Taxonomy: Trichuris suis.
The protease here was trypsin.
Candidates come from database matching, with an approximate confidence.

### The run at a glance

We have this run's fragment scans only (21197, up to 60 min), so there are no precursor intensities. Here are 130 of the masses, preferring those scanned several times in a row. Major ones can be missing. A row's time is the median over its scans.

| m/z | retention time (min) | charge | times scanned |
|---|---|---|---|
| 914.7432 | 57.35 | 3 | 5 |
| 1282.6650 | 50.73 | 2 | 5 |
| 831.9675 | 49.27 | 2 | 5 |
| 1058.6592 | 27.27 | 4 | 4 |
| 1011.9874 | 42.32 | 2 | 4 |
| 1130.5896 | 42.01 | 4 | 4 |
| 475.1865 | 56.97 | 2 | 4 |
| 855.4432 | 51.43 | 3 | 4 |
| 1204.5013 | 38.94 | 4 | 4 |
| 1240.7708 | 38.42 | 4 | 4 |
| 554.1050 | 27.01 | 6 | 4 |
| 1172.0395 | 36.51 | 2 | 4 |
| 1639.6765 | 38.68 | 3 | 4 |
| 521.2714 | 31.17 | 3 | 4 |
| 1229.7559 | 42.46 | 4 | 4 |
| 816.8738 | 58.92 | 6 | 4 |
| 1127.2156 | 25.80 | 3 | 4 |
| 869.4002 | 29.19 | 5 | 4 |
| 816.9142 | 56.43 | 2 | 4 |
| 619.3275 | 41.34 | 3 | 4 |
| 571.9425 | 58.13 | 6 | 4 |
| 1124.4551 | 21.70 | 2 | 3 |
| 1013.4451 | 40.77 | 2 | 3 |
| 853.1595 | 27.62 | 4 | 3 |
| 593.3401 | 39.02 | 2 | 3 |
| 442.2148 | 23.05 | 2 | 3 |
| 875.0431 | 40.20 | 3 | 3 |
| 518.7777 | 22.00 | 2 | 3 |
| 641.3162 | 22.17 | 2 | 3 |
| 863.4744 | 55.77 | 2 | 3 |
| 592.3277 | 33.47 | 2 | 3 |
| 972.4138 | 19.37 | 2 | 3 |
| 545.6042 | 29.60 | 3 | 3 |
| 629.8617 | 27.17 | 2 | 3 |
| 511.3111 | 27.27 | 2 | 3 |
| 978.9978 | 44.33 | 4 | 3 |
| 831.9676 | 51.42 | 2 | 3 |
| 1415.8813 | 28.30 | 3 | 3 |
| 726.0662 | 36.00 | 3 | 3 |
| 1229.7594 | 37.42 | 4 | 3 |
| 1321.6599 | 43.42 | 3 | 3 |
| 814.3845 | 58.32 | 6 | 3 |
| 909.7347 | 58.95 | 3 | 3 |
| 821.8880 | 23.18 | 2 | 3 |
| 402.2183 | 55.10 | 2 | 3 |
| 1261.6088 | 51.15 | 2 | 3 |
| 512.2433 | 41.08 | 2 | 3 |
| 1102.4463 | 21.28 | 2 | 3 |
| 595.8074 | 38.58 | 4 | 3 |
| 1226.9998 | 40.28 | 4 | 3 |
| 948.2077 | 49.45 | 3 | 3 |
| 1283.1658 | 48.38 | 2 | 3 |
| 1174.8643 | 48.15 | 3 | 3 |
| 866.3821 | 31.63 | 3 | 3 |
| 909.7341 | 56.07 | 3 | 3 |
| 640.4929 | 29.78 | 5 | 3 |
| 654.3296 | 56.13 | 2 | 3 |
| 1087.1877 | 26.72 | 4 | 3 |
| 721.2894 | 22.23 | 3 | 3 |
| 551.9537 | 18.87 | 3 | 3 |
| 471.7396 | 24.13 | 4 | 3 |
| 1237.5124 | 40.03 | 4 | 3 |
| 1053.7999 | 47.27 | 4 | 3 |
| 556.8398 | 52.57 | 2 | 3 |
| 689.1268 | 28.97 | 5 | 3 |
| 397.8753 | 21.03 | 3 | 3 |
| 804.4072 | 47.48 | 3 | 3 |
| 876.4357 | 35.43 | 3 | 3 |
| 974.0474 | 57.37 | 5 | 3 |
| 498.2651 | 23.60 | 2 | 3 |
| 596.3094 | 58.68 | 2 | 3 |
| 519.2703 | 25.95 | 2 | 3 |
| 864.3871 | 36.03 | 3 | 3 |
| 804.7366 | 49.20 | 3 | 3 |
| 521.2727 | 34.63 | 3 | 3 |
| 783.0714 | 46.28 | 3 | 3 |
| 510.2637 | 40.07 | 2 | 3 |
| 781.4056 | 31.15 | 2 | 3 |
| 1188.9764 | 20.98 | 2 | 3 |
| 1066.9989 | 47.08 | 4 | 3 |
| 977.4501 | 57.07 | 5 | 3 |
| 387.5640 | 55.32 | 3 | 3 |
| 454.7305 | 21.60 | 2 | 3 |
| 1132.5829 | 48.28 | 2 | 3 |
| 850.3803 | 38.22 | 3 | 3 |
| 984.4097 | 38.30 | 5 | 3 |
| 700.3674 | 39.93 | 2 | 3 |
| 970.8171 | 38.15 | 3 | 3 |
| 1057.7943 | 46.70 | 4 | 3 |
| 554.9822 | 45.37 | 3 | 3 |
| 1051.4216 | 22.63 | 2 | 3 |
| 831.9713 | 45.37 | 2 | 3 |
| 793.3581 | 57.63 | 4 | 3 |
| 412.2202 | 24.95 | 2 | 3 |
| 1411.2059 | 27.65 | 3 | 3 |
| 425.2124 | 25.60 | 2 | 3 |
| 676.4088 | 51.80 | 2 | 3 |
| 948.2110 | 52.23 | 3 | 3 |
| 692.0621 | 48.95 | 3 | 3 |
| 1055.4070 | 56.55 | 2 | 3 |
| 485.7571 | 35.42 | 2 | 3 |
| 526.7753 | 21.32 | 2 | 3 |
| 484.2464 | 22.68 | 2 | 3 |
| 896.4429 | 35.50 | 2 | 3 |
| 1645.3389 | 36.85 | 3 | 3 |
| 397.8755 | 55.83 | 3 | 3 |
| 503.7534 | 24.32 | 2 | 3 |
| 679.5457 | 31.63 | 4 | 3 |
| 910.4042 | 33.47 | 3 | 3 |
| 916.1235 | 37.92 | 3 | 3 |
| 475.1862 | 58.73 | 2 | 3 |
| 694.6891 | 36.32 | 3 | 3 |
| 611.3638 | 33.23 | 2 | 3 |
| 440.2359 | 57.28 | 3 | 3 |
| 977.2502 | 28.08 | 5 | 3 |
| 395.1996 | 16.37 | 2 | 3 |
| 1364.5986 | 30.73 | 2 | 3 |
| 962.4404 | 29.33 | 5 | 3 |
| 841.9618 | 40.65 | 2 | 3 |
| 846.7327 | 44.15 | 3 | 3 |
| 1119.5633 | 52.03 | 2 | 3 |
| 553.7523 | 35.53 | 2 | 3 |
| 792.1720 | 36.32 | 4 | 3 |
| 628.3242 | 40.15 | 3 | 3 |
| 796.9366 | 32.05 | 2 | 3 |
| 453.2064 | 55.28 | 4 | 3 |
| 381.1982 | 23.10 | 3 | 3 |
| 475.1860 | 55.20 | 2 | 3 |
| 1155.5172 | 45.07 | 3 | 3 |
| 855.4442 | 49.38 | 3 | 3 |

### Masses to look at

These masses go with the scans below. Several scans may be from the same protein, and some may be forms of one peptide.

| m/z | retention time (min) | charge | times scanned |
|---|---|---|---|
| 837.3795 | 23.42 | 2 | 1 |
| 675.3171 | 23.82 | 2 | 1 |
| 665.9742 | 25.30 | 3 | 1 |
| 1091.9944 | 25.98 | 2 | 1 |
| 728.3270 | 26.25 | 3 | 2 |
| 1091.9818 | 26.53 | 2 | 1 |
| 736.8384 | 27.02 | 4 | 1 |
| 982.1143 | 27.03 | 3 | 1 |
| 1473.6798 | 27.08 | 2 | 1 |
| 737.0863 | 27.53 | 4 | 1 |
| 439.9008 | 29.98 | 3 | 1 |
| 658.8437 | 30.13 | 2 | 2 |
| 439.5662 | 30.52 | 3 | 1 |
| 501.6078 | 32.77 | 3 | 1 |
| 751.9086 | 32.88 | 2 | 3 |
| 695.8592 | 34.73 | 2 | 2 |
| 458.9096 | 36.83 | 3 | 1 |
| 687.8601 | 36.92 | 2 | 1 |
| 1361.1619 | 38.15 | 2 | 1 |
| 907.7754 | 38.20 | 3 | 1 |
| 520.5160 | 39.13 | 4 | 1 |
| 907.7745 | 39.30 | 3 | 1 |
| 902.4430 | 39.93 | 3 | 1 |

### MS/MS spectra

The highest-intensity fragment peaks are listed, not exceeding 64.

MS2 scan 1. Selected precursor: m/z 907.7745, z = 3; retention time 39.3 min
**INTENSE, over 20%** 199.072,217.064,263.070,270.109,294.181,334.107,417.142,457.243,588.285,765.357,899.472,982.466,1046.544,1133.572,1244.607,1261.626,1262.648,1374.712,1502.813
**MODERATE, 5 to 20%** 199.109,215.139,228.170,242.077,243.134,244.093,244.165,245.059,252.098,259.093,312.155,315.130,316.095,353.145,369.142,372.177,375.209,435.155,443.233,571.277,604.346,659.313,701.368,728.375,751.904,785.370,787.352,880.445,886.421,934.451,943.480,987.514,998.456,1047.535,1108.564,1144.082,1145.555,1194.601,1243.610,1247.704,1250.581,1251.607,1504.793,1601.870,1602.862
Fragment ions:
- 294.181: y2 +FK
- 457.243: y3 +Y
- 588.285: y4 +M
- 701.368: y5 +I
- 899.472: y7 +PT
- 1046.544: y8 +F
- 1133.572: y9 +S
- 1261.626: y10 +Q
- 1374.712: y11 +I
- 1502.813: y12 +K
- 751.904: y12 2+
- 1601.870: y13 +V
- 1108.564: y18 2+
- 1144.082: y19 2+ +A
- 1194.601: y20 2+ +T
- 263.070: b2 +M(ox)D
- 334.107: b3 +A
- 435.155: b4 +T
- 1243.610: y10-H2O
- 1244.607: y10-NH3
- 199.072: b2-CH4SO
- 245.059: b2-H2O
- 270.109: b3-CH4SO
- 316.095: b3-H2O
- 417.142: b4-H2O
- 199.109: int(PT)
- 215.139: int(TI)
- 228.170: int(VK)
- 243.134: int(EL)
- 244.093: int(NE)
- 259.093: int(EE)
- 315.130: int(ANE)
- 372.177: int(ELE)
- 443.233: int(PTIM)
- 1602.862: y13 iso1
ID: M(ox)DATANELEEVKIQSFPTIMYFK, confident

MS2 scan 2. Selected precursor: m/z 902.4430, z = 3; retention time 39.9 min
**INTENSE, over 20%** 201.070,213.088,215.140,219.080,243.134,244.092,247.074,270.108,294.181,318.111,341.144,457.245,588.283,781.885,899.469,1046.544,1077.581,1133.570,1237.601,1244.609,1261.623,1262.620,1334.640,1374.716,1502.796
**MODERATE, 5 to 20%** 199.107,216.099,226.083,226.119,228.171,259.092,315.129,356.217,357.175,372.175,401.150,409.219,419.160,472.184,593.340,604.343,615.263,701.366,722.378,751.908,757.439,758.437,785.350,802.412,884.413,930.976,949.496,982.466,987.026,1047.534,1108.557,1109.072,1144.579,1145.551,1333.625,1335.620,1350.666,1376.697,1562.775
Relative to scan 1, this peptide measures about 15.99 Da lighter. The peaks in common include scan 1's y7, y8, y9, y10, y11, y12, y12 2+ and y18 2+. Shifted by that mass: scan 1's b2 to 247.074, b3 to 318.111, b4 to 419.160.
Fragment ions:
- 294.181: y2 +FK
- 457.245: y3 +Y
- 588.283: y4 +M
- 701.366: y5 +I
- 802.412: y6 +T
- 899.469: y7 +P
- 1046.544: y8 +F
- 1133.570: y9 +S
- 1261.623: y10 +Q
- 1374.716: y11 +I
- 1502.796: y12 +K
- 751.908: y12 2+
- 987.026: y16 2+
- 1108.557: y18 2+ +NE
- 247.074: b2 +MD
- 318.111: b3 +A
- 419.160: b4 +T
- 1244.609: y10-NH3
- 401.150: b4-H2O
- 472.184: b5-H2O
- 219.080: a2
- 199.107: int(PT)
- 215.140: int(TI)
- 216.099: int(QS)
- 226.083: int(NE-H2O)
- 228.171: int(VK)
- 243.134: int(EL)
- 244.092: int(NE)
- 259.092: int(EE)
- 315.129: int(ANE)
- 357.175: int(NEL)
- 372.175: int(ELE)
- 1262.620: y10 iso1
ID: MDATANELEEVKIQSFPTIMYFK, confident

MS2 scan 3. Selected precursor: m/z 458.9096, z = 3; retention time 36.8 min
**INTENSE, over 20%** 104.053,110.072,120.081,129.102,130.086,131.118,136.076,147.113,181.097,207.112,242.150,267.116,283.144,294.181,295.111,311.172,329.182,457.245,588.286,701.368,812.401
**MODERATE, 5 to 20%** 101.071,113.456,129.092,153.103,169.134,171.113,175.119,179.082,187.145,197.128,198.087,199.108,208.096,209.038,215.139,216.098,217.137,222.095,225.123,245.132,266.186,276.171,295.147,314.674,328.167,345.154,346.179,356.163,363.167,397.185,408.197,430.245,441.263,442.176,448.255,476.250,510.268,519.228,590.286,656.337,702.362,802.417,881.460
Relative to scan 2, this peptide measures about 1330.60 Da lighter. Shared peaks include that scan's y2, y3, y4, y5 and y6.
Fragment ions:
- 147.113: y1 +K
- 294.181: y2 +F
- 457.245: y3 +Y
- 588.286: y4 +M
- 701.368: y5 +I
- 802.417: y6 +T
- 242.150: b2 +IQ
- 329.182: b3 +S
- 476.250: b4 +F
- 129.102: y1-H2O
- 130.086: y1-NH3
- 276.171: y2-H2O
- 881.460: y7-H2O
- 225.123: b2-NH3
- 311.172: b3-H2O
- 656.337: b6-H2O
- 448.255: a4
- 171.113: int(PT-CO)
- 181.097: int(PT-H2O)
- 187.145: int(TI-CO)
- 197.128: int(TI-H2O)
- 198.087: int(QS-H2O)
- 199.108: int(PT)
- 215.139: int(TI)
- 216.098: int(QS)
- 217.137: int(IM-CO)
- 245.132: int(IM)
- 267.116: int(MY-CO)
- 295.111: int(MY)
- 328.167: int(FPT-H2O)
- 345.154: int(QSF-H2O)
- 346.179: int(FPT)
- 363.167: int(QSF)
- 408.197: int(IMY)
- 442.176: int(MYF)
- 101.071: immonium Q
- 104.053: immonium M
- 120.081: immonium F
- 136.076: immonium Y
ID: IQSFPTIMYFK, confident

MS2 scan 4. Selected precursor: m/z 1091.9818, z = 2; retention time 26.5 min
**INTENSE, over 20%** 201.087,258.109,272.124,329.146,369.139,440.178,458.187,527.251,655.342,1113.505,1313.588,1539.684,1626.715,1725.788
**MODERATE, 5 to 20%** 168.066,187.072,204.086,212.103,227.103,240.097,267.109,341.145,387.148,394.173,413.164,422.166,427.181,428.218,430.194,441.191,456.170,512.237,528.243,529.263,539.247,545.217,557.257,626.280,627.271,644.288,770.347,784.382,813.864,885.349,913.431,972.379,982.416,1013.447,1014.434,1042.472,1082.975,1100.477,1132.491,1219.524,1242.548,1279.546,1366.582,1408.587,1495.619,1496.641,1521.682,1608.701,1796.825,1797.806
Fragment ions:
- 527.251: y4
- 655.342: y5 +K
- 784.382: y6 +E
- 913.431: y7 +Q(deam)
- 1042.472: y8 +E
- 1113.505: y9 +A
- 1242.548: y10 +E
- 1313.588: y11 +A
- 1539.684: y13 +PE
- 770.347: y13 2+
- 1626.715: y14 +S
- 813.864: y14 2+
- 1725.788: y15 +V
- 1796.825: y16 +A
- 187.072: b2 +EG
- 258.109: b3 +A
- 387.148: b4 +E
- 458.187: b5 +A
- 557.257: b6 +V
- 644.288: b7 +S
- 1521.682: y13-H2O
- 1608.701: y14-H2O
- 240.097: b3-H2O
- 369.139: b4-H2O
- 440.178: b5-H2O
- 539.247: b6-H2O
- 626.280: b7-H2O
- 430.194: a5
- 529.263: a6
- 1082.975: precursor-H2O 2+
- 201.087: int(AE)
- 227.103: int(PE)
- 267.109: int(HE)
- 272.124: int(AEA)
- 329.146: int(GAEA)
- 427.181: int(PEAE)
ID: EGAEAVSPEAEAEQ(deam)EKHEEL, confident

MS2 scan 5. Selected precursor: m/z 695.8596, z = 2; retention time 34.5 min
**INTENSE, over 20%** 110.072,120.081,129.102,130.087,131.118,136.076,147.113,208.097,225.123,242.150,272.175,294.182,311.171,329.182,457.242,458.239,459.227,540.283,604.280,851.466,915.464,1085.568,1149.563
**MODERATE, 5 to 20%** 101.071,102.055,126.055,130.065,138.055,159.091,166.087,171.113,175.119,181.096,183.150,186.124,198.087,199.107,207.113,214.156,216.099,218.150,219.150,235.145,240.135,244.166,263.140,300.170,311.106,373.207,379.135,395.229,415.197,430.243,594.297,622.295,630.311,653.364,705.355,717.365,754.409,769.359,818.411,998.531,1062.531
Against scan 3, the neutral mass is about 16.00 Da heavier. Recurring here: that scan's b2, b3, y1, y2 and y3. Shifted by that mass: scan 3's y4 to 604.280, y5 to 717.365, y6 to 818.411.
Fragment ions:
- 147.113: y1 +K
- 294.182: y2 +F
- 457.242: y3 +Y
- 604.280: y4 +M(ox)
- 717.365: y5 +I
- 818.411: y6 +T
- 915.464: y7 +P
- 458.239: y7 2+
- 1062.531: y8 +F
- 1149.563: y9 +S
- 242.150: b2 +IQ
- 329.182: b3 +S
- 129.102: y1-H2O
- 130.087: y1-NH3
- 540.283: y4-CH4SO
- 653.364: y5-CH4SO
- 754.409: y6-CH4SO
- 851.466: y7-CH4SO
- 998.531: y8-CH4SO
- 1085.568: y9-CH4SO
- 630.311: y10-H2O 2+
- 225.123: b2-NH3
- 311.171: b3-H2O
- 459.227: b4-NH3
- 214.156: a2
- 171.113: int(PT-CO)
- 181.096: int(PT-H2O)
- 198.087: int(QS-H2O)
- 199.107: int(PT)
- 216.099: int(QS)
- 311.106: int(M(ox)Y)
- 622.295: int(PTIM(ox)Y)
- 769.359: int(PTIM(ox)YF)
- 101.071: immonium Q
- 120.081: immonium F
- 136.076: immonium Y
ID: IQSFPTIM(ox)YFK, confident

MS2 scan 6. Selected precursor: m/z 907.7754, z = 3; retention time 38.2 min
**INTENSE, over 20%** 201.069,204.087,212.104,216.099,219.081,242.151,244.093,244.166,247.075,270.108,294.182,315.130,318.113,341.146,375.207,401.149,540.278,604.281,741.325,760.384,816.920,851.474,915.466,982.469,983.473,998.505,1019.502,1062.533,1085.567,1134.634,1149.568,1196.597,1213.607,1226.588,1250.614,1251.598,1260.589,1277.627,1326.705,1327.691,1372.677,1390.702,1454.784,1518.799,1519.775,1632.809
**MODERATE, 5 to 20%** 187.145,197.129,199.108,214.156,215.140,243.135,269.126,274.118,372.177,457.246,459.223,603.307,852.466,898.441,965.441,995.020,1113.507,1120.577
Against scan 2, the neutral mass is about 16.00 Da heavier. Shared peaks include scan 2's b2, b3, y2 and y3. Moved by the same mass: that scan's y4 to 604.281, y7 to 915.466, y8 to 1062.533, y9 to 1149.568, y10 to 1277.627.
Fragment ions:
- 294.182: y2 +FK
- 457.246: y3 +Y
- 604.281: y4 +M(ox)
- 915.466: y7 +PTI
- 1062.533: y8 +F
- 1149.568: y9 +S
- 1277.627: y10 +Q
- 1390.702: y11 +I
- 1518.799: y12 +K
- 995.020: y16 2+
- 247.075: b2 +MD
- 318.113: b3 +A
- 898.441: y7-NH3
- 1085.567: y9-CH4SO
- 1260.589: y10-NH3
- 1326.705: y11-CH4SO
- 401.149: b4-H2O
- 219.081: a2
- 315.130: int(ANE)
- 372.177: int(ELE)
ID: MDATANELEEVKIQSFPTIM(ox)YFK, confident

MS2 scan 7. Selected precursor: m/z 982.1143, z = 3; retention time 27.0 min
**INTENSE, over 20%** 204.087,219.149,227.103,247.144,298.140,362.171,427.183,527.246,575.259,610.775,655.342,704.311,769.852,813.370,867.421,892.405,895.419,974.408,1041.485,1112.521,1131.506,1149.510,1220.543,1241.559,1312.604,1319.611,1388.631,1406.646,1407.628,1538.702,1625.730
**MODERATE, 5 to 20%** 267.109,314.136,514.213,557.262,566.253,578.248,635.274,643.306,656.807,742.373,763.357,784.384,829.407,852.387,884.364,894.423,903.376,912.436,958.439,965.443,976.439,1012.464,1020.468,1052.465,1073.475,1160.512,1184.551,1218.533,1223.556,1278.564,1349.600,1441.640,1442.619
Relative to scan 4, this peptide measures about 761.37 Da heavier. Recurring here: scan 4's y4, y5 and y6.
Fragment ions:
- 527.246: y4
- 655.342: y5 +K
- 784.384: y6 +E
- 912.436: y7 +Q
- 1041.485: y8 +E
- 1112.521: y9 +A
- 1241.559: y10 +E
- 1312.604: y11 +A
- 656.807: y11 2+
- 1441.640: y12 +E
- 1538.702: y13 +P
- 769.852: y13 2+
- 1625.730: y14 +S
- 813.370: y14 2+
- 1349.600: y25 2+
- 247.144: b2 +FV
- 362.171: b3 +D
- 578.248: b5 +SE
- 635.274: b6 +G
- 763.357: b7 +K
- 892.405: b8 +E
- 1020.468: b10 +GA
- 1149.510: b11 +E
- 575.259: b11 2+
- 1220.543: b12 +A
- 610.775: b12 2+
- 1319.611: b13 +V
- 1406.646: b14 +S
- 852.387: b17 2+ +PEA
- 894.423: y7-H2O
- 895.419: y7-NH3
- 1223.556: y10-H2O
- 1131.506: b11-H2O
- 566.253: b11-H2O 2+
- 1388.631: b14-H2O
- 219.149: a2
- 976.439: precursor-NH3 3+
- 227.103: int(PE)
- 267.109: int(HE)
- 298.140: int(PEA)
- 314.136: int(SPE)
- 427.183: int(PEAE)
ID: FVDSEGKEGAEAVSPEAEAEQEKHEEL, confident

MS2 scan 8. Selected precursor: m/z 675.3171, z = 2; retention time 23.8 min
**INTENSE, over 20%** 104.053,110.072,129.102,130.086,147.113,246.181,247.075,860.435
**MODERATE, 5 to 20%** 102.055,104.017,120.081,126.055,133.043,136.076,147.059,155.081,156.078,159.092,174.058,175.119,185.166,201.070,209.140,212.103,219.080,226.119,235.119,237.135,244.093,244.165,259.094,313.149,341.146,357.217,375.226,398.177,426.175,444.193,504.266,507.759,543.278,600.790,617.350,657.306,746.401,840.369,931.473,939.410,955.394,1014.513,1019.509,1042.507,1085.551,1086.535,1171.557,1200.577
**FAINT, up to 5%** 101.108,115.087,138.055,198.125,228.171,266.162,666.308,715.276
Fragment ions:
- 147.113: y1 +K
- 246.181: y2 +V
- 375.226: y3 +E
- 504.266: y4 +E
- 617.350: y5 +L
- 860.435: y7 +NE
- 931.473: y8 +A
- 247.075: b2 +MD
- 129.102: y1-H2O
- 130.086: y1-NH3
- 228.171: y2-H2O
- 357.217: y3-H2O
- 1014.513: y9-H2O
- 507.759: y9-H2O 2+
- 1085.551: y10-H2O
- 1086.535: y10-NH3
- 543.278: y10-H2O 2+
- 1200.577: y11-H2O
- 600.790: y11-H2O 2+
- 715.276: b7-H2O
- 219.080: a2
- 666.308: precursor-H2O 2+
- 244.093: int(NE)
- 259.094: int(EE)
- 101.108: immonium K
- 102.055: immonium E
- 104.053: immonium M
ID: MDATANELEEVK, confident

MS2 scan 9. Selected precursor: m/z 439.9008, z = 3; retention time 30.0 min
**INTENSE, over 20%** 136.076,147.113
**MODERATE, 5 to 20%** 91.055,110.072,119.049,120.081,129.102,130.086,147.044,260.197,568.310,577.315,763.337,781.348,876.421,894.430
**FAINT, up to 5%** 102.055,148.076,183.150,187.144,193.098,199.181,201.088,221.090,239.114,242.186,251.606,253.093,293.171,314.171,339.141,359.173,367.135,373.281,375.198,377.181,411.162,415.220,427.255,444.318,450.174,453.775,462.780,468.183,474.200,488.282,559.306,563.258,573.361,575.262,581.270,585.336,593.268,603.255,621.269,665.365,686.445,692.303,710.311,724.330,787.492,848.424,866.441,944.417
Fragment ions:
- 147.113: y1 +K
- 260.197: y2 +I
- 373.281: y3 +L
- 187.144: y3 2+
- 444.318: y4 +A
- 573.361: y5 +E
- 686.445: y6 +L
- 787.492: y7 +T
- 462.780: y8 2+ +H
- 577.315: y11 2+ +GGD
- 221.090: b2 +YG
- 944.417: b9
- 129.102: y1-H2O
- 130.086: y1-NH3
- 242.186: y2-H2O
- 453.775: y8-H2O 2+
- 568.310: y11-H2O 2+
- 193.098: a2
- 201.088: int(EA)
- 239.114: int(HT)
- 253.093: int(DH)
- 314.171: int(LEA)
- 367.135: int(GGDH)
- 411.162: int(GDHT)
- 415.220: int(TLEA)
- 427.255: int(LEAL)
- 102.055: immonium E
- 110.072: immonium H
- 136.076: immonium Y
ID: YGGDHTLEALIK at M+1, confident

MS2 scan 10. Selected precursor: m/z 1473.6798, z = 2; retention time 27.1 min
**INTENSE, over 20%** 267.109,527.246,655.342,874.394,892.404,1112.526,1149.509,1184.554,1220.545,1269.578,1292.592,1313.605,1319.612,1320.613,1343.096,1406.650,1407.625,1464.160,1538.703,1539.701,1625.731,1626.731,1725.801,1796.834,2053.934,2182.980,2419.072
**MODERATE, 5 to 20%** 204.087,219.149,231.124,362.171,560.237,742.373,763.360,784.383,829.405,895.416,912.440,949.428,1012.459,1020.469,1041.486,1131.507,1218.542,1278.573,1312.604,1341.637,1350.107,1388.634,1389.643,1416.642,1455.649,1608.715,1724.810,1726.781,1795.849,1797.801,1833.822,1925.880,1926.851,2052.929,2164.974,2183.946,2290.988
Fragment ions:
- 527.246: y4
- 655.342: y5 +K
- 784.383: y6 +E
- 912.440: y7 +Q
- 1041.486: y8 +E
- 1112.526: y9 +A
- 1312.604: y11 +AE
- 1538.703: y13 +PE
- 1625.731: y14 +S
- 1724.810: y15 +V
- 1795.849: y16 +A
- 2052.929: y19 +GAE
- 362.171: b3 +FVD
- 763.360: b7
- 892.404: b8 +E
- 949.428: b9 +G
- 1020.469: b10 +A
- 1149.509: b11 +E
- 1220.545: b12 +A
- 1319.612: b13 +V
- 1406.650: b14 +S
- 895.416: y7-NH3
- 1608.715: y14-NH3
- 2164.974: y20-NH3
- 560.237: b5-H2O
- 874.394: b8-H2O
- 1131.507: b11-H2O
- 1388.634: b14-H2O
- 1269.578: b24-NH3 2+
- 219.149: a2
- 1464.160: precursor-NH3 2+
- 267.109: int(HE)
- 1313.605: y11 iso1
- 1320.613: b13 iso1
- 1389.643: b14-H2O iso1
- 1539.701: y13 iso1
- 1626.731: y14 iso1
- 1725.801: y15 iso1
- 2053.934: y19 iso1
ID: FVDSEGKEGAEAVSPEAEAEQEKHEEL at M+2, fairly confident; else FVDSEGKEGAEAVSPEAEAEQ(deam)EKHEEL at M+1, doubtful
A deamidated peptide is hard to tell from a heavier isotope of the unmodified one.

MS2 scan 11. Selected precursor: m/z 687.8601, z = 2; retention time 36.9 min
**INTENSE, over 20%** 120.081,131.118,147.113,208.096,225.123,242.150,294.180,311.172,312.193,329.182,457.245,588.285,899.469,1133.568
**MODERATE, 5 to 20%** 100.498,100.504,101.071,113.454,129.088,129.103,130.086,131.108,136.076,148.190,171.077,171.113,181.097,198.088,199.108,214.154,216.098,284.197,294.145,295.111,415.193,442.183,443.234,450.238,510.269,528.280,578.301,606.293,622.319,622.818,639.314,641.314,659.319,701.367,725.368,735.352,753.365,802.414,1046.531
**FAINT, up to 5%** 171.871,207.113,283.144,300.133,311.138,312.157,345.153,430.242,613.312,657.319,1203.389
Same neutral mass as scan 3, in a different charge state and at about the same time. Shared peaks include that scan's b2, b3, y1, y2, y3, y4, y5 and y6.
Fragment ions:
- 147.113: y1 +K
- 294.180: y2 +F
- 457.245: y3 +Y
- 588.285: y4 +M
- 701.367: y5 +I
- 802.414: y6 +T
- 899.469: y7 +P
- 450.238: y7 2+
- 1046.531: y8 +F
- 1133.568: y9 +S
- 242.150: b2 +IQ
- 329.182: b3 +S
- 129.103: y1-H2O
- 130.086: y1-NH3
- 225.123: b2-NH3
- 311.172: b3-H2O
- 312.157: b3-NH3
- 657.319: b6-NH3
- 214.154: a2
- 171.113: int(PT-CO)
- 181.097: int(PT-H2O)
- 198.088: int(QS-H2O)
- 199.108: int(PT)
- 216.098: int(QS)
- 283.144: int(YF-CO)
- 295.111: int(MY)
- 311.138: int(YF)
- 312.193: int(PTI)
- 443.234: int(PTIM)
- 606.293: int(PTIMY)
- 753.365: int(PTIMYF)
- 101.071: immonium Q
- 120.081: immonium F
- 136.076: immonium Y
ID: IQSFPTIMYFK, confident

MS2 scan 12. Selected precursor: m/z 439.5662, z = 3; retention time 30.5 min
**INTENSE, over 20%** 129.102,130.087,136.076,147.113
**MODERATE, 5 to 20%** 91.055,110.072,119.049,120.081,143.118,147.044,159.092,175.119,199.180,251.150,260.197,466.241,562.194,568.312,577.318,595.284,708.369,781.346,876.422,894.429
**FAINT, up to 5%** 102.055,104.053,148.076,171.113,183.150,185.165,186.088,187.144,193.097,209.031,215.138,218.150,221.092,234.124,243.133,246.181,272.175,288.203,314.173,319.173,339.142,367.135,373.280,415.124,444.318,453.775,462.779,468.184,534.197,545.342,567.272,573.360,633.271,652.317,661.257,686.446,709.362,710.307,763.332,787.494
Fragment ions:
- 147.113: y1 +K
- 260.197: y2 +I
- 373.280: y3 +L
- 187.144: y3 2+
- 444.318: y4 +A
- 573.360: y5 +E
- 686.446: y6 +L
- 787.494: y7 +T
- 462.779: y8 2+ +H
- 577.318: y11 2+ +GGD
- 221.092: b2 +YG
- 129.102: y1-H2O
- 130.087: y1-NH3
- 453.775: y8-H2O 2+
- 568.312: y11-H2O 2+
- 193.097: a2
- 215.138: int(TL)
- 243.133: int(LE)
- 314.173: int(LEA)
- 367.135: int(GGDH)
- 102.055: immonium E
- 110.072: immonium H
- 136.076: immonium Y
ID: YGGDHTLEALIK, confident

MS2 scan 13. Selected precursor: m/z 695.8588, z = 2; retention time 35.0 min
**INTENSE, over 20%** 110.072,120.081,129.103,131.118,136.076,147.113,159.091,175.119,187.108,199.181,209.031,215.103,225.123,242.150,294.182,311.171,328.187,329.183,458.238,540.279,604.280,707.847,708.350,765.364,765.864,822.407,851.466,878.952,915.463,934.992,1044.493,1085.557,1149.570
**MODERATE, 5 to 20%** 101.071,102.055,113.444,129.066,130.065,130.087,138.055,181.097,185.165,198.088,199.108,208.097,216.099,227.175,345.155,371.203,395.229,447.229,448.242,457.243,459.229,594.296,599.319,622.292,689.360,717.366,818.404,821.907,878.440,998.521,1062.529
Same precursor as scan 5. Recurring here: that scan's y3, y4, y5, y6, y7, y7 2+, y8 and y9.
Fragment ions:
- 147.113: y1 +K
- 294.182: y2 +F
- 457.243: y3 +Y
- 604.280: y4 +M(ox)
- 717.366: y5 +I
- 818.404: y6 +T
- 915.463: y7 +P
- 458.238: y7 2+
- 1062.529: y8 +F
- 1149.570: y9 +S
- 242.150: b2 +IQ
- 329.183: b3 +S
- 129.103: y1-H2O
- 130.087: y1-NH3
- 540.279: y4-CH4SO
- 851.466: y7-CH4SO
- 225.123: b2-NH3
- 311.171: b3-H2O
- 459.229: b4-NH3
- 622.292: int(PTIM(ox)Y)
- 101.071: immonium Q
- 120.081: immonium F
- 136.076: immonium Y
ID: IQSFPTIM(ox)YFK, confident

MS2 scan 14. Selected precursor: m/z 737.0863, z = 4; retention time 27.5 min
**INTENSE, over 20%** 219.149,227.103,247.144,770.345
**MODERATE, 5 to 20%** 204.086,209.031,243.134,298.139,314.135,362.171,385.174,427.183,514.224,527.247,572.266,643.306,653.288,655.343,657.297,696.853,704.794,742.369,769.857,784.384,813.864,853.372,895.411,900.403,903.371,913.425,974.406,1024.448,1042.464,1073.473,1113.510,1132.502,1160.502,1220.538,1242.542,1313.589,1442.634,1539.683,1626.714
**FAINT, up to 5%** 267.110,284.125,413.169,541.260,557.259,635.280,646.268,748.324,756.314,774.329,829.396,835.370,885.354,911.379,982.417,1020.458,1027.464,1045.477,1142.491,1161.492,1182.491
Compared with scan 7, this peptide measures about 1.00 Da heavier. Recurring here: that scan's b2, b3, b10, b12, y4, y5 and y6. Shifted by that mass: scan 7's y7 to 913.425, y8 to 1042.464, y9 to 1113.510, y10 to 1242.542, y11 to 1313.589.
Fragment ions:
- 527.247: y4
- 655.343: y5 +K
- 784.384: y6 +E
- 913.425: y7 +Q(deam)
- 1042.464: y8 +E
- 1113.510: y9 +A
- 557.259: y9 2+
- 1242.542: y10 +E
- 1313.589: y11 +A
- 657.297: y11 2+
- 1442.634: y12 +E
- 1539.683: y13 +P
- 770.345: y13 2+
- 1626.714: y14 +S
- 813.864: y14 2+
- 1027.464: y19 2+
- 900.403: y25 3+
- 247.144: b2 +FV
- 362.171: b3 +D
- 1020.458: b10
- 1220.538: b12 +EA
- 243.134: y2-H2O
- 895.411: y7-H2O
- 1024.448: y8-H2O
- 219.149: a2
- 227.103: int(PE)
- 267.110: int(HE)
- 298.139: int(PEA)
- 314.135: int(SPE)
- 385.174: int(SPEA)
- 427.183: int(PEAE)
ID: FVDSEGKEGAEAVSPEAEAEQ(deam)EKHEEL, confident

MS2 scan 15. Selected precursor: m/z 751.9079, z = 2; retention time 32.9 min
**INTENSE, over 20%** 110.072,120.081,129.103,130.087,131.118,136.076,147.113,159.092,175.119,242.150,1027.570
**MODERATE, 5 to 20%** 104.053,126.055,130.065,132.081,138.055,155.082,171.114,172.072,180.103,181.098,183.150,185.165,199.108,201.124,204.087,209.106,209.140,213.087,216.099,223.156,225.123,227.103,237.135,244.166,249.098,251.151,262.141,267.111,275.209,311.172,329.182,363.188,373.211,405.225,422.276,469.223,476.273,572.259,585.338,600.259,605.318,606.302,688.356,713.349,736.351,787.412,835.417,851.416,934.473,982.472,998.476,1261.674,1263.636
Relative to scan 3, the neutral mass is about 128.09 Da heavier. Recurring here: that scan's b2, b3 and y1. Shifted by that mass: that scan's y2 to 422.276 (y3 here), y3 to 585.338 (y4 here).
Fragment ions:
- 147.113: y1 +K
- 275.209: y2 +K
- 422.276: y3 +F
- 585.338: y4 +Y
- 1027.570: y8
- 1261.674: y10 +SF
- 242.150: b2 +IQ
- 329.182: b3 +S
- 129.103: y1-H2O
- 130.087: y1-NH3
- 225.123: b2-NH3
- 311.172: b3-H2O
- 104.053: immonium M
- 120.081: immonium F
- 136.076: immonium Y
ID: IQSFPTIMYFKK, confident

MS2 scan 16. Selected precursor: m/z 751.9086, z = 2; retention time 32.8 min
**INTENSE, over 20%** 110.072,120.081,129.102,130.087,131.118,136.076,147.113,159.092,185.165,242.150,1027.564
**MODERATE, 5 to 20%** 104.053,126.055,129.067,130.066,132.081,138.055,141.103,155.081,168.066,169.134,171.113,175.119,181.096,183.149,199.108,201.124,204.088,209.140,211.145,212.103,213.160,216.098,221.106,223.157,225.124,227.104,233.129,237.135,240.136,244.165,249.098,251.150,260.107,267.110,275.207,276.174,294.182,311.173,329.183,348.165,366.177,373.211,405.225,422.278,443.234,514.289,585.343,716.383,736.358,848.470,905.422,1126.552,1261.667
The same precursor as scan 15 and at about the same time. Recurring here: scan 15's b2, b3, y1, y2, y3, y4, y8 and y10.
Fragment ions:
- 147.113: y1 +K
- 275.207: y2 +K
- 422.278: y3 +F
- 585.343: y4 +Y
- 716.383: y5 +M
- 1027.564: y8 +PTI
- 514.289: y8 2+
- 1261.667: y10 +SF
- 242.150: b2 +IQ
- 329.183: b3 +S
- 129.102: y1-H2O
- 130.087: y1-NH3
- 225.124: b2-NH3
- 311.173: b3-H2O
- 443.234: int(PTIM)
- 104.053: immonium M
- 120.081: immonium F
- 136.076: immonium Y
ID: IQSFPTIMYFKK, confident

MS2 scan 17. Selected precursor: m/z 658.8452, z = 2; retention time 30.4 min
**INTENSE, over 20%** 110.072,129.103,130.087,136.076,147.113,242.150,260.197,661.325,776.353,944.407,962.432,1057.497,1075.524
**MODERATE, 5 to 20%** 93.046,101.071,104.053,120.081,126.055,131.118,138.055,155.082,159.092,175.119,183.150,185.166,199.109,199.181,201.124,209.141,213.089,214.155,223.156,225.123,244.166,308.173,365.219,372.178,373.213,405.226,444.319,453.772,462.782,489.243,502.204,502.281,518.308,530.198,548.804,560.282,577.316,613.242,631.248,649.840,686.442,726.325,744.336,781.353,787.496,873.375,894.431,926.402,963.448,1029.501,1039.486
The same neutral mass as scan 12, in a different charge state and at about the same time. Recurring here: scan 12's y1, y2, y4, y6, y7, y8 2+ and y11 2+.
Fragment ions:
- 147.113: y1 +K
- 260.197: y2 +I
- 444.319: y4 +AL
- 686.442: y6 +LE
- 787.496: y7 +T
- 462.782: y8 2+ +H
- 548.804: y10 2+ +GD
- 577.316: y11 2+ +G
- 530.198: b5
- 631.248: b6 +T
- 744.336: b7 +L
- 873.375: b8 +E
- 944.407: b9 +A
- 1057.497: b10 +L
- 129.103: y1-H2O
- 130.087: y1-NH3
- 453.772: y8-H2O 2+
- 613.242: b6-H2O
- 726.325: b7-H2O
- 926.402: b9-H2O
- 1039.486: b10-H2O
- 502.204: a5
- 1029.501: a10
- 649.840: precursor-H2O 2+
- 110.072: immonium H
- 136.076: immonium Y
ID: YGGDHTLEALIK, confident

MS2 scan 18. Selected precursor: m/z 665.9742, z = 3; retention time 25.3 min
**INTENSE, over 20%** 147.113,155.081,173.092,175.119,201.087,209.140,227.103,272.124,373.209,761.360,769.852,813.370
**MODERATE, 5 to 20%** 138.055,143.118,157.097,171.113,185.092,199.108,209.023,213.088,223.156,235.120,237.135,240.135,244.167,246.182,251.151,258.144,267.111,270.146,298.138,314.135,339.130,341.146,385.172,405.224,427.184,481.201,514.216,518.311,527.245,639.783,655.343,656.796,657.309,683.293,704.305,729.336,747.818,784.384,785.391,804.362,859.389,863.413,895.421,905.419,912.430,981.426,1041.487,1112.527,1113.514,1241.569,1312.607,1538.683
Compared with scan 7, the neutral mass is about 948.42 Da lighter. The peaks in common include that scan's y8, y9, y10, y11, y11 2+, y13, y13 2+ and y14 2+. Shifted by that mass: that scan's b11 to 201.087 (b2 here), b12 to 272.124 (b3 here).
Fragment ions:
- 527.245: y4
- 655.343: y5 +K
- 784.384: y6 +E
- 912.430: y7 +Q
- 1041.487: y8 +E
- 1112.527: y9 +A
- 1241.569: y10 +E
- 1312.607: y11 +A
- 656.796: y11 2+
- 1538.683: y13 +PE
- 769.852: y13 2+
- 813.370: y14 2+ +S
- 201.087: b2 +AE
- 272.124: b3 +A
- 895.421: y7-NH3
- 804.362: y14-H2O 2+
- 859.389: b16-H2O 2+
- 173.092: a2
- 143.118: int(AV-CO)
- 157.097: int(SP-CO)
- 171.113: int(AV)
- 185.092: int(SP)
- 199.108: int(PE-CO)
- 227.103: int(PE)
- 240.135: int(EK-H2O)
- 258.144: int(EK)
- 267.111: int(HE)
- 298.138: int(PEA)
- 314.135: int(SPE)
- 385.172: int(SPEA)
- 427.184: int(PEAE)
ID: AEAVSPEAEAEQEKHEEL, confident

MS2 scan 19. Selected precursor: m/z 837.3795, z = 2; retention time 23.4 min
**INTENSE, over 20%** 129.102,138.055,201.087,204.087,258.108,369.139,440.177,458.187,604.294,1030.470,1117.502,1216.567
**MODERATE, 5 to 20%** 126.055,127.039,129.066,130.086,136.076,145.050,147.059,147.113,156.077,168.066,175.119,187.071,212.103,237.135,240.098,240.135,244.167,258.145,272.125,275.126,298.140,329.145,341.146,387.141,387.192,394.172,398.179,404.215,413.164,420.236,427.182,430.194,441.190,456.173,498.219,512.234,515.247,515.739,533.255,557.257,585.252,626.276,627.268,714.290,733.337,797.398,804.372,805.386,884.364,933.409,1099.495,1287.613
Against scan 4, this peptide measures about 509.20 Da lighter. Shared peaks include that scan's b2, b3, b5 and b6. Shifted by that mass: scan 4's y8 to 533.255 (y4 here), y9 to 604.294 (y5 here), y10 to 733.337 (y6 here), y11 to 804.372 (y7 here), y13 to 1030.470 (y9 here).
Fragment ions:
- 147.113: y1 +K
- 404.215: y3 +QE
- 533.255: y4 +E
- 604.294: y5 +A
- 733.337: y6 +E
- 804.372: y7 +A
- 933.409: y8 +E
- 1030.470: y9 +P
- 515.739: y9 2+
- 1117.502: y10 +S
- 1216.567: y11 +V
- 1287.613: y12 +A
- 187.071: b2 +EG
- 258.108: b3 +A
- 458.187: b5 +EA
- 557.257: b6 +V
- 129.102: y1-H2O
- 130.086: y1-NH3
- 258.145: y2-H2O
- 387.192: y3-NH3
- 515.247: y4-H2O
- 1099.495: y10-H2O
- 240.098: b3-H2O
- 369.139: b4-H2O
- 440.177: b5-H2O
- 626.276: b7-H2O
- 430.194: a5
- 129.066: int(GA)
- 201.087: int(AE)
- 272.125: int(AEA)
- 298.140: int(PEA)
- 329.145: int(AEQ)
- 427.182: int(PEAE)
- 498.219: int(PEAEA)
ID: EGAEAVSPEAEAEQEK, confident

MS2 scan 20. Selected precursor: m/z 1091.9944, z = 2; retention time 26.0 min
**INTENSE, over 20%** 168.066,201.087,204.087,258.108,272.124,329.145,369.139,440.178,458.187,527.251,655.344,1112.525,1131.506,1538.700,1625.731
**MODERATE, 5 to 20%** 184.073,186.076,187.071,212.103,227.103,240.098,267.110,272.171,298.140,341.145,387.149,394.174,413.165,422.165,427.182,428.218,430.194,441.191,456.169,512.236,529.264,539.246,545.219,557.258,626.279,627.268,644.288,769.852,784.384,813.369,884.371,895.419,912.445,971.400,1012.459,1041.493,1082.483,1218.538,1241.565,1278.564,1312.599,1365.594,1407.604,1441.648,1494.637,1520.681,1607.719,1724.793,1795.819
Fragment ions:
- 527.251: y4
- 655.344: y5 +K
- 784.384: y6 +E
- 912.445: y7 +Q
- 1041.493: y8 +E
- 1112.525: y9 +A
- 1241.565: y10 +E
- 1312.599: y11 +A
- 1441.648: y12 +E
- 1538.700: y13 +P
- 769.852: y13 2+
- 1625.731: y14 +S
- 813.369: y14 2+
- 1724.793: y15 +V
- 1795.819: y16 +A
- 187.071: b2 +EG
- 258.108: b3 +A
- 387.149: b4 +E
- 458.187: b5 +A
- 557.258: b6 +V
- 644.288: b7 +S
- 895.419: y7-NH3
- 1520.681: y13-H2O
- 1607.719: y14-H2O
- 240.098: b3-H2O
- 369.139: b4-H2O
- 440.178: b5-H2O
- 539.246: b6-H2O
- 626.279: b7-H2O
- 430.194: a5
- 529.264: a6
- 1082.483: precursor-H2O 2+
- 201.087: int(AE)
- 227.103: int(PE)
- 267.110: int(HE)
- 272.124: int(AEA)
- 298.140: int(PEA)
- 329.145: int(AEQ)
- 427.182: int(PEAE)
ID: EGAEAVSPEAEAEQEKHEEL at M+1, confident

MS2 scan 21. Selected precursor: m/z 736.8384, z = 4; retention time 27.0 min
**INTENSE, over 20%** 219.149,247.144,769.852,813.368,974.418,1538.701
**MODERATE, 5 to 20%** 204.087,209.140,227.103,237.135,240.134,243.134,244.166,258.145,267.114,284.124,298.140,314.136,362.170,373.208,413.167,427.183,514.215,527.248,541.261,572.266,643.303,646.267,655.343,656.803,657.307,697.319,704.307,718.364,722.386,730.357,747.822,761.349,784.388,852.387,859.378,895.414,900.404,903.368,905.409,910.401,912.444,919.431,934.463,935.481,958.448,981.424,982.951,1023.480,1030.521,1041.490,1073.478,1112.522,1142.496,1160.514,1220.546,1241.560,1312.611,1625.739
The same neutral mass as scan 7, at another charge and at about the same time. Recurring here: that scan's y9, y10, y11, y11 2+, y13, y13 2+, y14 and y14 2+.
Fragment ions:
- 527.248: y4
- 655.343: y5 +K
- 784.388: y6 +E
- 912.444: y7 +Q
- 1041.490: y8 +E
- 1112.522: y9 +A
- 1241.560: y10 +E
- 1312.611: y11 +A
- 656.803: y11 2+
- 1538.701: y13 +PE
- 769.852: y13 2+
- 1625.739: y14 +S
- 813.368: y14 2+
- 247.144: b2 +FV
- 362.170: b3 +D
- 1220.546: b12
- 852.387: b17 2+
- 895.414: b25 3+
- 243.134: y2-H2O
- 1023.480: y8-H2O
- 761.349: y13-NH3 2+
- 219.149: a2
- 227.103: int(PE)
- 240.134: int(KE-H2O)
- 258.145: int(KE)
- 298.140: int(PEA)
- 314.136: int(SPE)
- 427.183: int(PEAE)
- 657.307: y11 2+ iso1
ID: FVDSEGKEGAEAVSPEAEAEQEKHEEL, confident

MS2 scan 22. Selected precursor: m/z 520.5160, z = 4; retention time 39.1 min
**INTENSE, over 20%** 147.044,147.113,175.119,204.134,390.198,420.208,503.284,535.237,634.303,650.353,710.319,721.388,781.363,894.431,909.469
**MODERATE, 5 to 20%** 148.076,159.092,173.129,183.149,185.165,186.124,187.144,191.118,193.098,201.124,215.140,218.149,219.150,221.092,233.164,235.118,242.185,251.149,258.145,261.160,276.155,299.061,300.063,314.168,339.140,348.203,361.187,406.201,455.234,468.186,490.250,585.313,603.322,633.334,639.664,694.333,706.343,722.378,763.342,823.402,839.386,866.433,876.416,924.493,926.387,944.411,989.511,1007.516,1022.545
Against scan 12, the neutral mass is about 762.36 Da heavier. The peaks in common include that scan's b2 and y1. Moved by the same mass: scan 12's y2 to 1022.545 (y9 here).
Fragment ions:
- 147.113: y1 +K
- 204.134: y2 +G
- 420.208: y4 +SE
- 535.237: y5 +D
- 634.303: y6 +V
- 781.363: y7 +F
- 909.469: y8 +K
- 455.234: y8 2+
- 1022.545: y9 +I
- 221.092: b2 +YG
- 944.411: b9
- 186.124: y2-H2O
- 193.098: a2
ID: YGGDHTLEALIKFVDSEGK, confident

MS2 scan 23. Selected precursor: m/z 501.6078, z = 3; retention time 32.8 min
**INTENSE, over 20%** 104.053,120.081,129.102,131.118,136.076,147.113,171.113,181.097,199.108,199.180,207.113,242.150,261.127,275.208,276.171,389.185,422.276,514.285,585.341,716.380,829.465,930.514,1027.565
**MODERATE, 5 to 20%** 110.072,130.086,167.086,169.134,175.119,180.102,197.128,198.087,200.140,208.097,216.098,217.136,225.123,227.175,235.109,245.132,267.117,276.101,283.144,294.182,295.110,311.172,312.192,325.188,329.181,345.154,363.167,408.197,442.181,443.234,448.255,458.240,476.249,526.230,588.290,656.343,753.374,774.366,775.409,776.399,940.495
The same neutral mass as scan 15, in a different charge state and at about the same time. Recurring here: scan 15's b2, b3, y1, y2, y3, y4 and y8.
Fragment ions:
- 147.113: y1 +K
- 275.208: y2 +K
- 422.276: y3 +F
- 585.341: y4 +Y
- 716.380: y5 +M
- 829.465: y6 +I
- 930.514: y7 +T
- 1027.565: y8 +P
- 514.285: y8 2+
- 242.150: b2 +IQ
- 329.181: b3 +S
- 476.249: b4 +F
- 129.102: y1-H2O
- 130.086: y1-NH3
- 225.123: b2-NH3
- 311.172: b3-H2O
- 458.240: b4-H2O
- 656.343: b6-H2O
- 448.255: a4
- 171.113: int(PT-CO)
- 181.097: int(PT-H2O)
- 198.087: int(QS-H2O)
- 199.108: int(PT)
- 207.113: int(SF-CO)
- 216.098: int(QS)
- 217.136: int(IM-CO)
- 235.109: int(SF)
- 245.132: int(IM)
- 267.117: int(MY-CO)
- 276.171: int(FK)
- 294.182: int(PTI-H2O)
- 295.110: int(MY)
- 312.192: int(PTI)
- 345.154: int(QSF-H2O)
- 363.167: int(QSF)
- 408.197: int(IMY)
- 442.181: int(MYF)
- 443.234: int(PTIM)
- 104.053: immonium M
- 120.081: immonium F
- 136.076: immonium Y
ID: IQSFPTIMYFKK, confident

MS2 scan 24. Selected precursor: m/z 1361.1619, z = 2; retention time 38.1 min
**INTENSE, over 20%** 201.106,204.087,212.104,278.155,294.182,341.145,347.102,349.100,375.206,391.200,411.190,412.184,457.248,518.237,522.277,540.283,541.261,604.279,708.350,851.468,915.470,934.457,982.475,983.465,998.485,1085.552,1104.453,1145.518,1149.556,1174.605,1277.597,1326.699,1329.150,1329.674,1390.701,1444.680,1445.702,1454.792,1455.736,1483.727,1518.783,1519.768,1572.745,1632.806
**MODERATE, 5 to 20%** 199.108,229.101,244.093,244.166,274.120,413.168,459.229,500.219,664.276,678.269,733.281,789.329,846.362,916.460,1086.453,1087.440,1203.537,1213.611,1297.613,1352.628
The same neutral mass as scan 6, in a different charge state and at about the same time. The peaks in common include that scan's y2, y3, y4, y7, y9, y11 and y12.
Fragment ions:
- 294.182: y2 +FK
- 457.248: y3 +Y
- 604.279: y4 +M(ox)
- 915.470: y7 +PTI
- 1149.556: y9 +SF
- 1390.701: y11 +IQ
- 1518.783: y12 +K
- 733.281: b7
- 846.362: b8 +L
- 1104.453: b10 +EE
- 1203.537: b11 +V
- 1444.680: b13 +KI
- 1572.745: b14 +Q
- 540.283: y4-CH4SO
- 851.468: y7-CH4SO
- 1086.453: b10-H2O
- 1087.440: b10-NH3
- 1352.628: precursor-NH3 2+
- 459.229: int(PTIM(ox))
ID: MDATANELEEVKIQSFPTIM(ox)YFK, confident

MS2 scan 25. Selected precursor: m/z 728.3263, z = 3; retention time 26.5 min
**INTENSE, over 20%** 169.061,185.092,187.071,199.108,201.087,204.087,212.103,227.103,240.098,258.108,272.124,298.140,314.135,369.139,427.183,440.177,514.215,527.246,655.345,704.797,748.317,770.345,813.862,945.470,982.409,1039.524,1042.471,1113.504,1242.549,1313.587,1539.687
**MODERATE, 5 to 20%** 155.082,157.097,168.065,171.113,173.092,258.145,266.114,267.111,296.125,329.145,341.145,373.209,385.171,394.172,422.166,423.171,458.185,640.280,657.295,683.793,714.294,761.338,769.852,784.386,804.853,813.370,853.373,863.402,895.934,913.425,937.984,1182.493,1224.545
The same neutral mass as scan 4, in a different charge state and at about the same time. The peaks in common include scan 4's y7, y8, y9, y10, y11, y13, y13 2+ and y14 2+.
Fragment ions:
- 527.246: y4
- 655.345: y5 +K
- 784.386: y6 +E
- 913.425: y7 +Q(deam)
- 1042.471: y8 +E
- 1113.504: y9 +A
- 1242.549: y10 +E
- 1313.587: y11 +A
- 657.295: y11 2+
- 1539.687: y13 +PE
- 770.345: y13 2+
- 813.862: y14 2+ +S
- 863.402: y15 2+ +V
- 187.071: b2 +EG
- 258.108: b3 +A
- 458.185: b5 +EA
- 1224.545: y10-H2O
- 761.338: y13-H2O 2+
- 804.853: y14-H2O 2+
- 169.061: b2-H2O
- 240.098: b3-H2O
- 369.139: b4-H2O
- 440.177: b5-H2O
- 157.097: int(SP-CO)
- 171.113: int(AV)
- 173.092: int(AE-CO)
- 185.092: int(SP)
- 199.108: int(PE-CO)
- 201.087: int(AE)
- 227.103: int(PE)
- 258.145: int(EK)
- 267.111: int(HE)
- 272.124: int(AEA)
- 296.125: int(SPE-H2O)
- 298.140: int(PEA)
- 314.135: int(SPE)
- 329.145: int(GAEA)
- 385.171: int(SPEA)
- 427.183: int(PEAE)
ID: EGAEAVSPEAEAEQ(deam)EKHEEL, confident

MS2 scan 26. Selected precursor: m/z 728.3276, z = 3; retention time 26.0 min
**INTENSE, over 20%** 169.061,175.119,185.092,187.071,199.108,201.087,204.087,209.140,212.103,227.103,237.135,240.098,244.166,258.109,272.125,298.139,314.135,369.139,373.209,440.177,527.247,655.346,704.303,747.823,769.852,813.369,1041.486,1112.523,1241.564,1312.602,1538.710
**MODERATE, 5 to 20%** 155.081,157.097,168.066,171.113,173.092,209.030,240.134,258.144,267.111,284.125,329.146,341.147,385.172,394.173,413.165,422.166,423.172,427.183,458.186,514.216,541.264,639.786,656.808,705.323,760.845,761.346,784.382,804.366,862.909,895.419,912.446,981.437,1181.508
Fragment ions:
- 527.247: y4
- 655.346: y5 +K
- 784.382: y6 +E
- 912.446: y7 +Q
- 1041.486: y8 +E
- 1112.523: y9 +A
- 1241.564: y10 +E
- 1312.602: y11 +A
- 656.808: y11 2+
- 1538.710: y13 +PE
- 769.852: y13 2+
- 813.369: y14 2+ +S
- 862.909: y15 2+ +V
- 187.071: b2 +EG
- 258.109: b3 +A
- 458.186: b5 +EA
- 895.419: y7-NH3
- 760.845: y13-H2O 2+
- 761.346: y13-NH3 2+
- 804.366: y14-H2O 2+
- 169.061: b2-H2O
- 240.098: b3-H2O
- 369.139: b4-H2O
- 440.177: b5-H2O
- 157.097: int(SP-CO)
- 171.113: int(AV)
- 173.092: int(AE-CO)
- 185.092: int(SP)
- 199.108: int(PE-CO)
- 201.087: int(AE)
- 227.103: int(PE)
- 240.134: int(EK-H2O)
- 258.144: int(EK)
- 267.111: int(HE)
- 272.125: int(AEA)
- 298.139: int(PEA)
- 314.135: int(SPE)
- 329.146: int(AEQ)
- 385.172: int(SPEA)
- 427.183: int(PEAE)
ID: EGAEAVSPEAEAEQEKHEEL at M+1, confident

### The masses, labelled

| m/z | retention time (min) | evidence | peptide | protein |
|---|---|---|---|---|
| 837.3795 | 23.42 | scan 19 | EGAEAVSPEAEAEQEK | Protein disulfide-isomerase (A0A085N2H7) |
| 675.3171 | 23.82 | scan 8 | MDATANELEEVK | Protein disulfide-isomerase (A0A085N2H7) |
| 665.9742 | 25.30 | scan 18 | AEAVSPEAEAEQEKHEEL | Protein disulfide-isomerase (A0A085N2H7) |
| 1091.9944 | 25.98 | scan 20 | EGAEAVSPEAEAEQEKHEEL at M+1 | Protein disulfide-isomerase (A0A085N2H7) |
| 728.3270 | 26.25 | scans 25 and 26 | EGAEAVSPEAEAEQEKHEEL at M+1 | Protein disulfide-isomerase (A0A085N2H7) |
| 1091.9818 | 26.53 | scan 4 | EGAEAVSPEAEAEQ(deam)EKHEEL | Protein disulfide-isomerase (A0A085N2H7) |
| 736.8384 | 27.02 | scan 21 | FVDSEGKEGAEAVSPEAEAEQEKHEEL | Protein disulfide-isomerase (A0A085N2H7) |
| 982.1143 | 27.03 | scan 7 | FVDSEGKEGAEAVSPEAEAEQEKHEEL | Protein disulfide-isomerase (A0A085N2H7) |
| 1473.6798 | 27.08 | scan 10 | FVDSEGKEGAEAVSPEAEAEQEKHEEL at M+2 | Protein disulfide-isomerase (A0A085N2H7) |
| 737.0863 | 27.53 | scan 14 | FVDSEGKEGAEAVSPEAEAEQ(deam)EKHEEL | Protein disulfide-isomerase (A0A085N2H7) |
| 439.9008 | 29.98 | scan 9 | YGGDHTLEALIK at M+1 | Protein disulfide-isomerase (A0A085N2H7) |
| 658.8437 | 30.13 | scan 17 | YGGDHTLEALIK | Protein disulfide-isomerase (A0A085N2H7) |
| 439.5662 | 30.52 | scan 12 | YGGDHTLEALIK | Protein disulfide-isomerase (A0A085N2H7) |
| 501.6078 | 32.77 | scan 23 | IQSFPTIMYFKK | Protein disulfide-isomerase (A0A085N2H7) |
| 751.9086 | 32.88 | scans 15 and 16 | IQSFPTIMYFKK | Protein disulfide-isomerase (A0A085N2H7) |
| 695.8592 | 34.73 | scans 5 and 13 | IQSFPTIM(ox)YFK | Protein disulfide-isomerase (A0A085N2H7) |
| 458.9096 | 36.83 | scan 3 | IQSFPTIMYFK | Protein disulfide-isomerase (A0A085N2H7) |
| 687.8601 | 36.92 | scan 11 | IQSFPTIMYFK | Protein disulfide-isomerase (A0A085N2H7) |
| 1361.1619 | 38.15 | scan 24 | MDATANELEEVKIQSFPTIM(ox)YFK | Protein disulfide-isomerase (A0A085N2H7) |
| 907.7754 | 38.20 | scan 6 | MDATANELEEVKIQSFPTIM(ox)YFK | Protein disulfide-isomerase (A0A085N2H7) |
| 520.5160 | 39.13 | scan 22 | YGGDHTLEALIKFVDSEGK | Protein disulfide-isomerase (A0A085N2H7) |
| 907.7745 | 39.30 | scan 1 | M(ox)DATANELEEVKIQSFPTIMYFK | Protein disulfide-isomerase (A0A085N2H7) |
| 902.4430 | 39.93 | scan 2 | MDATANELEEVKIQSFPTIMYFK | Protein disulfide-isomerase (A0A085N2H7) |

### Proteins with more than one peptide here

- Scans 1, 2, 3, 4, 5, 6, 7, 8, 9, 10, 11, 12, 13, 14, 15, 16, 17, 18, 19, 20, 21, 22, 23, 24, 25 and 26: 10 peptides of Protein disulfide-isomerase (M513_06612, A0A085N2H7). These scans cover residues 421-444 and 452-490 of its 490 residues.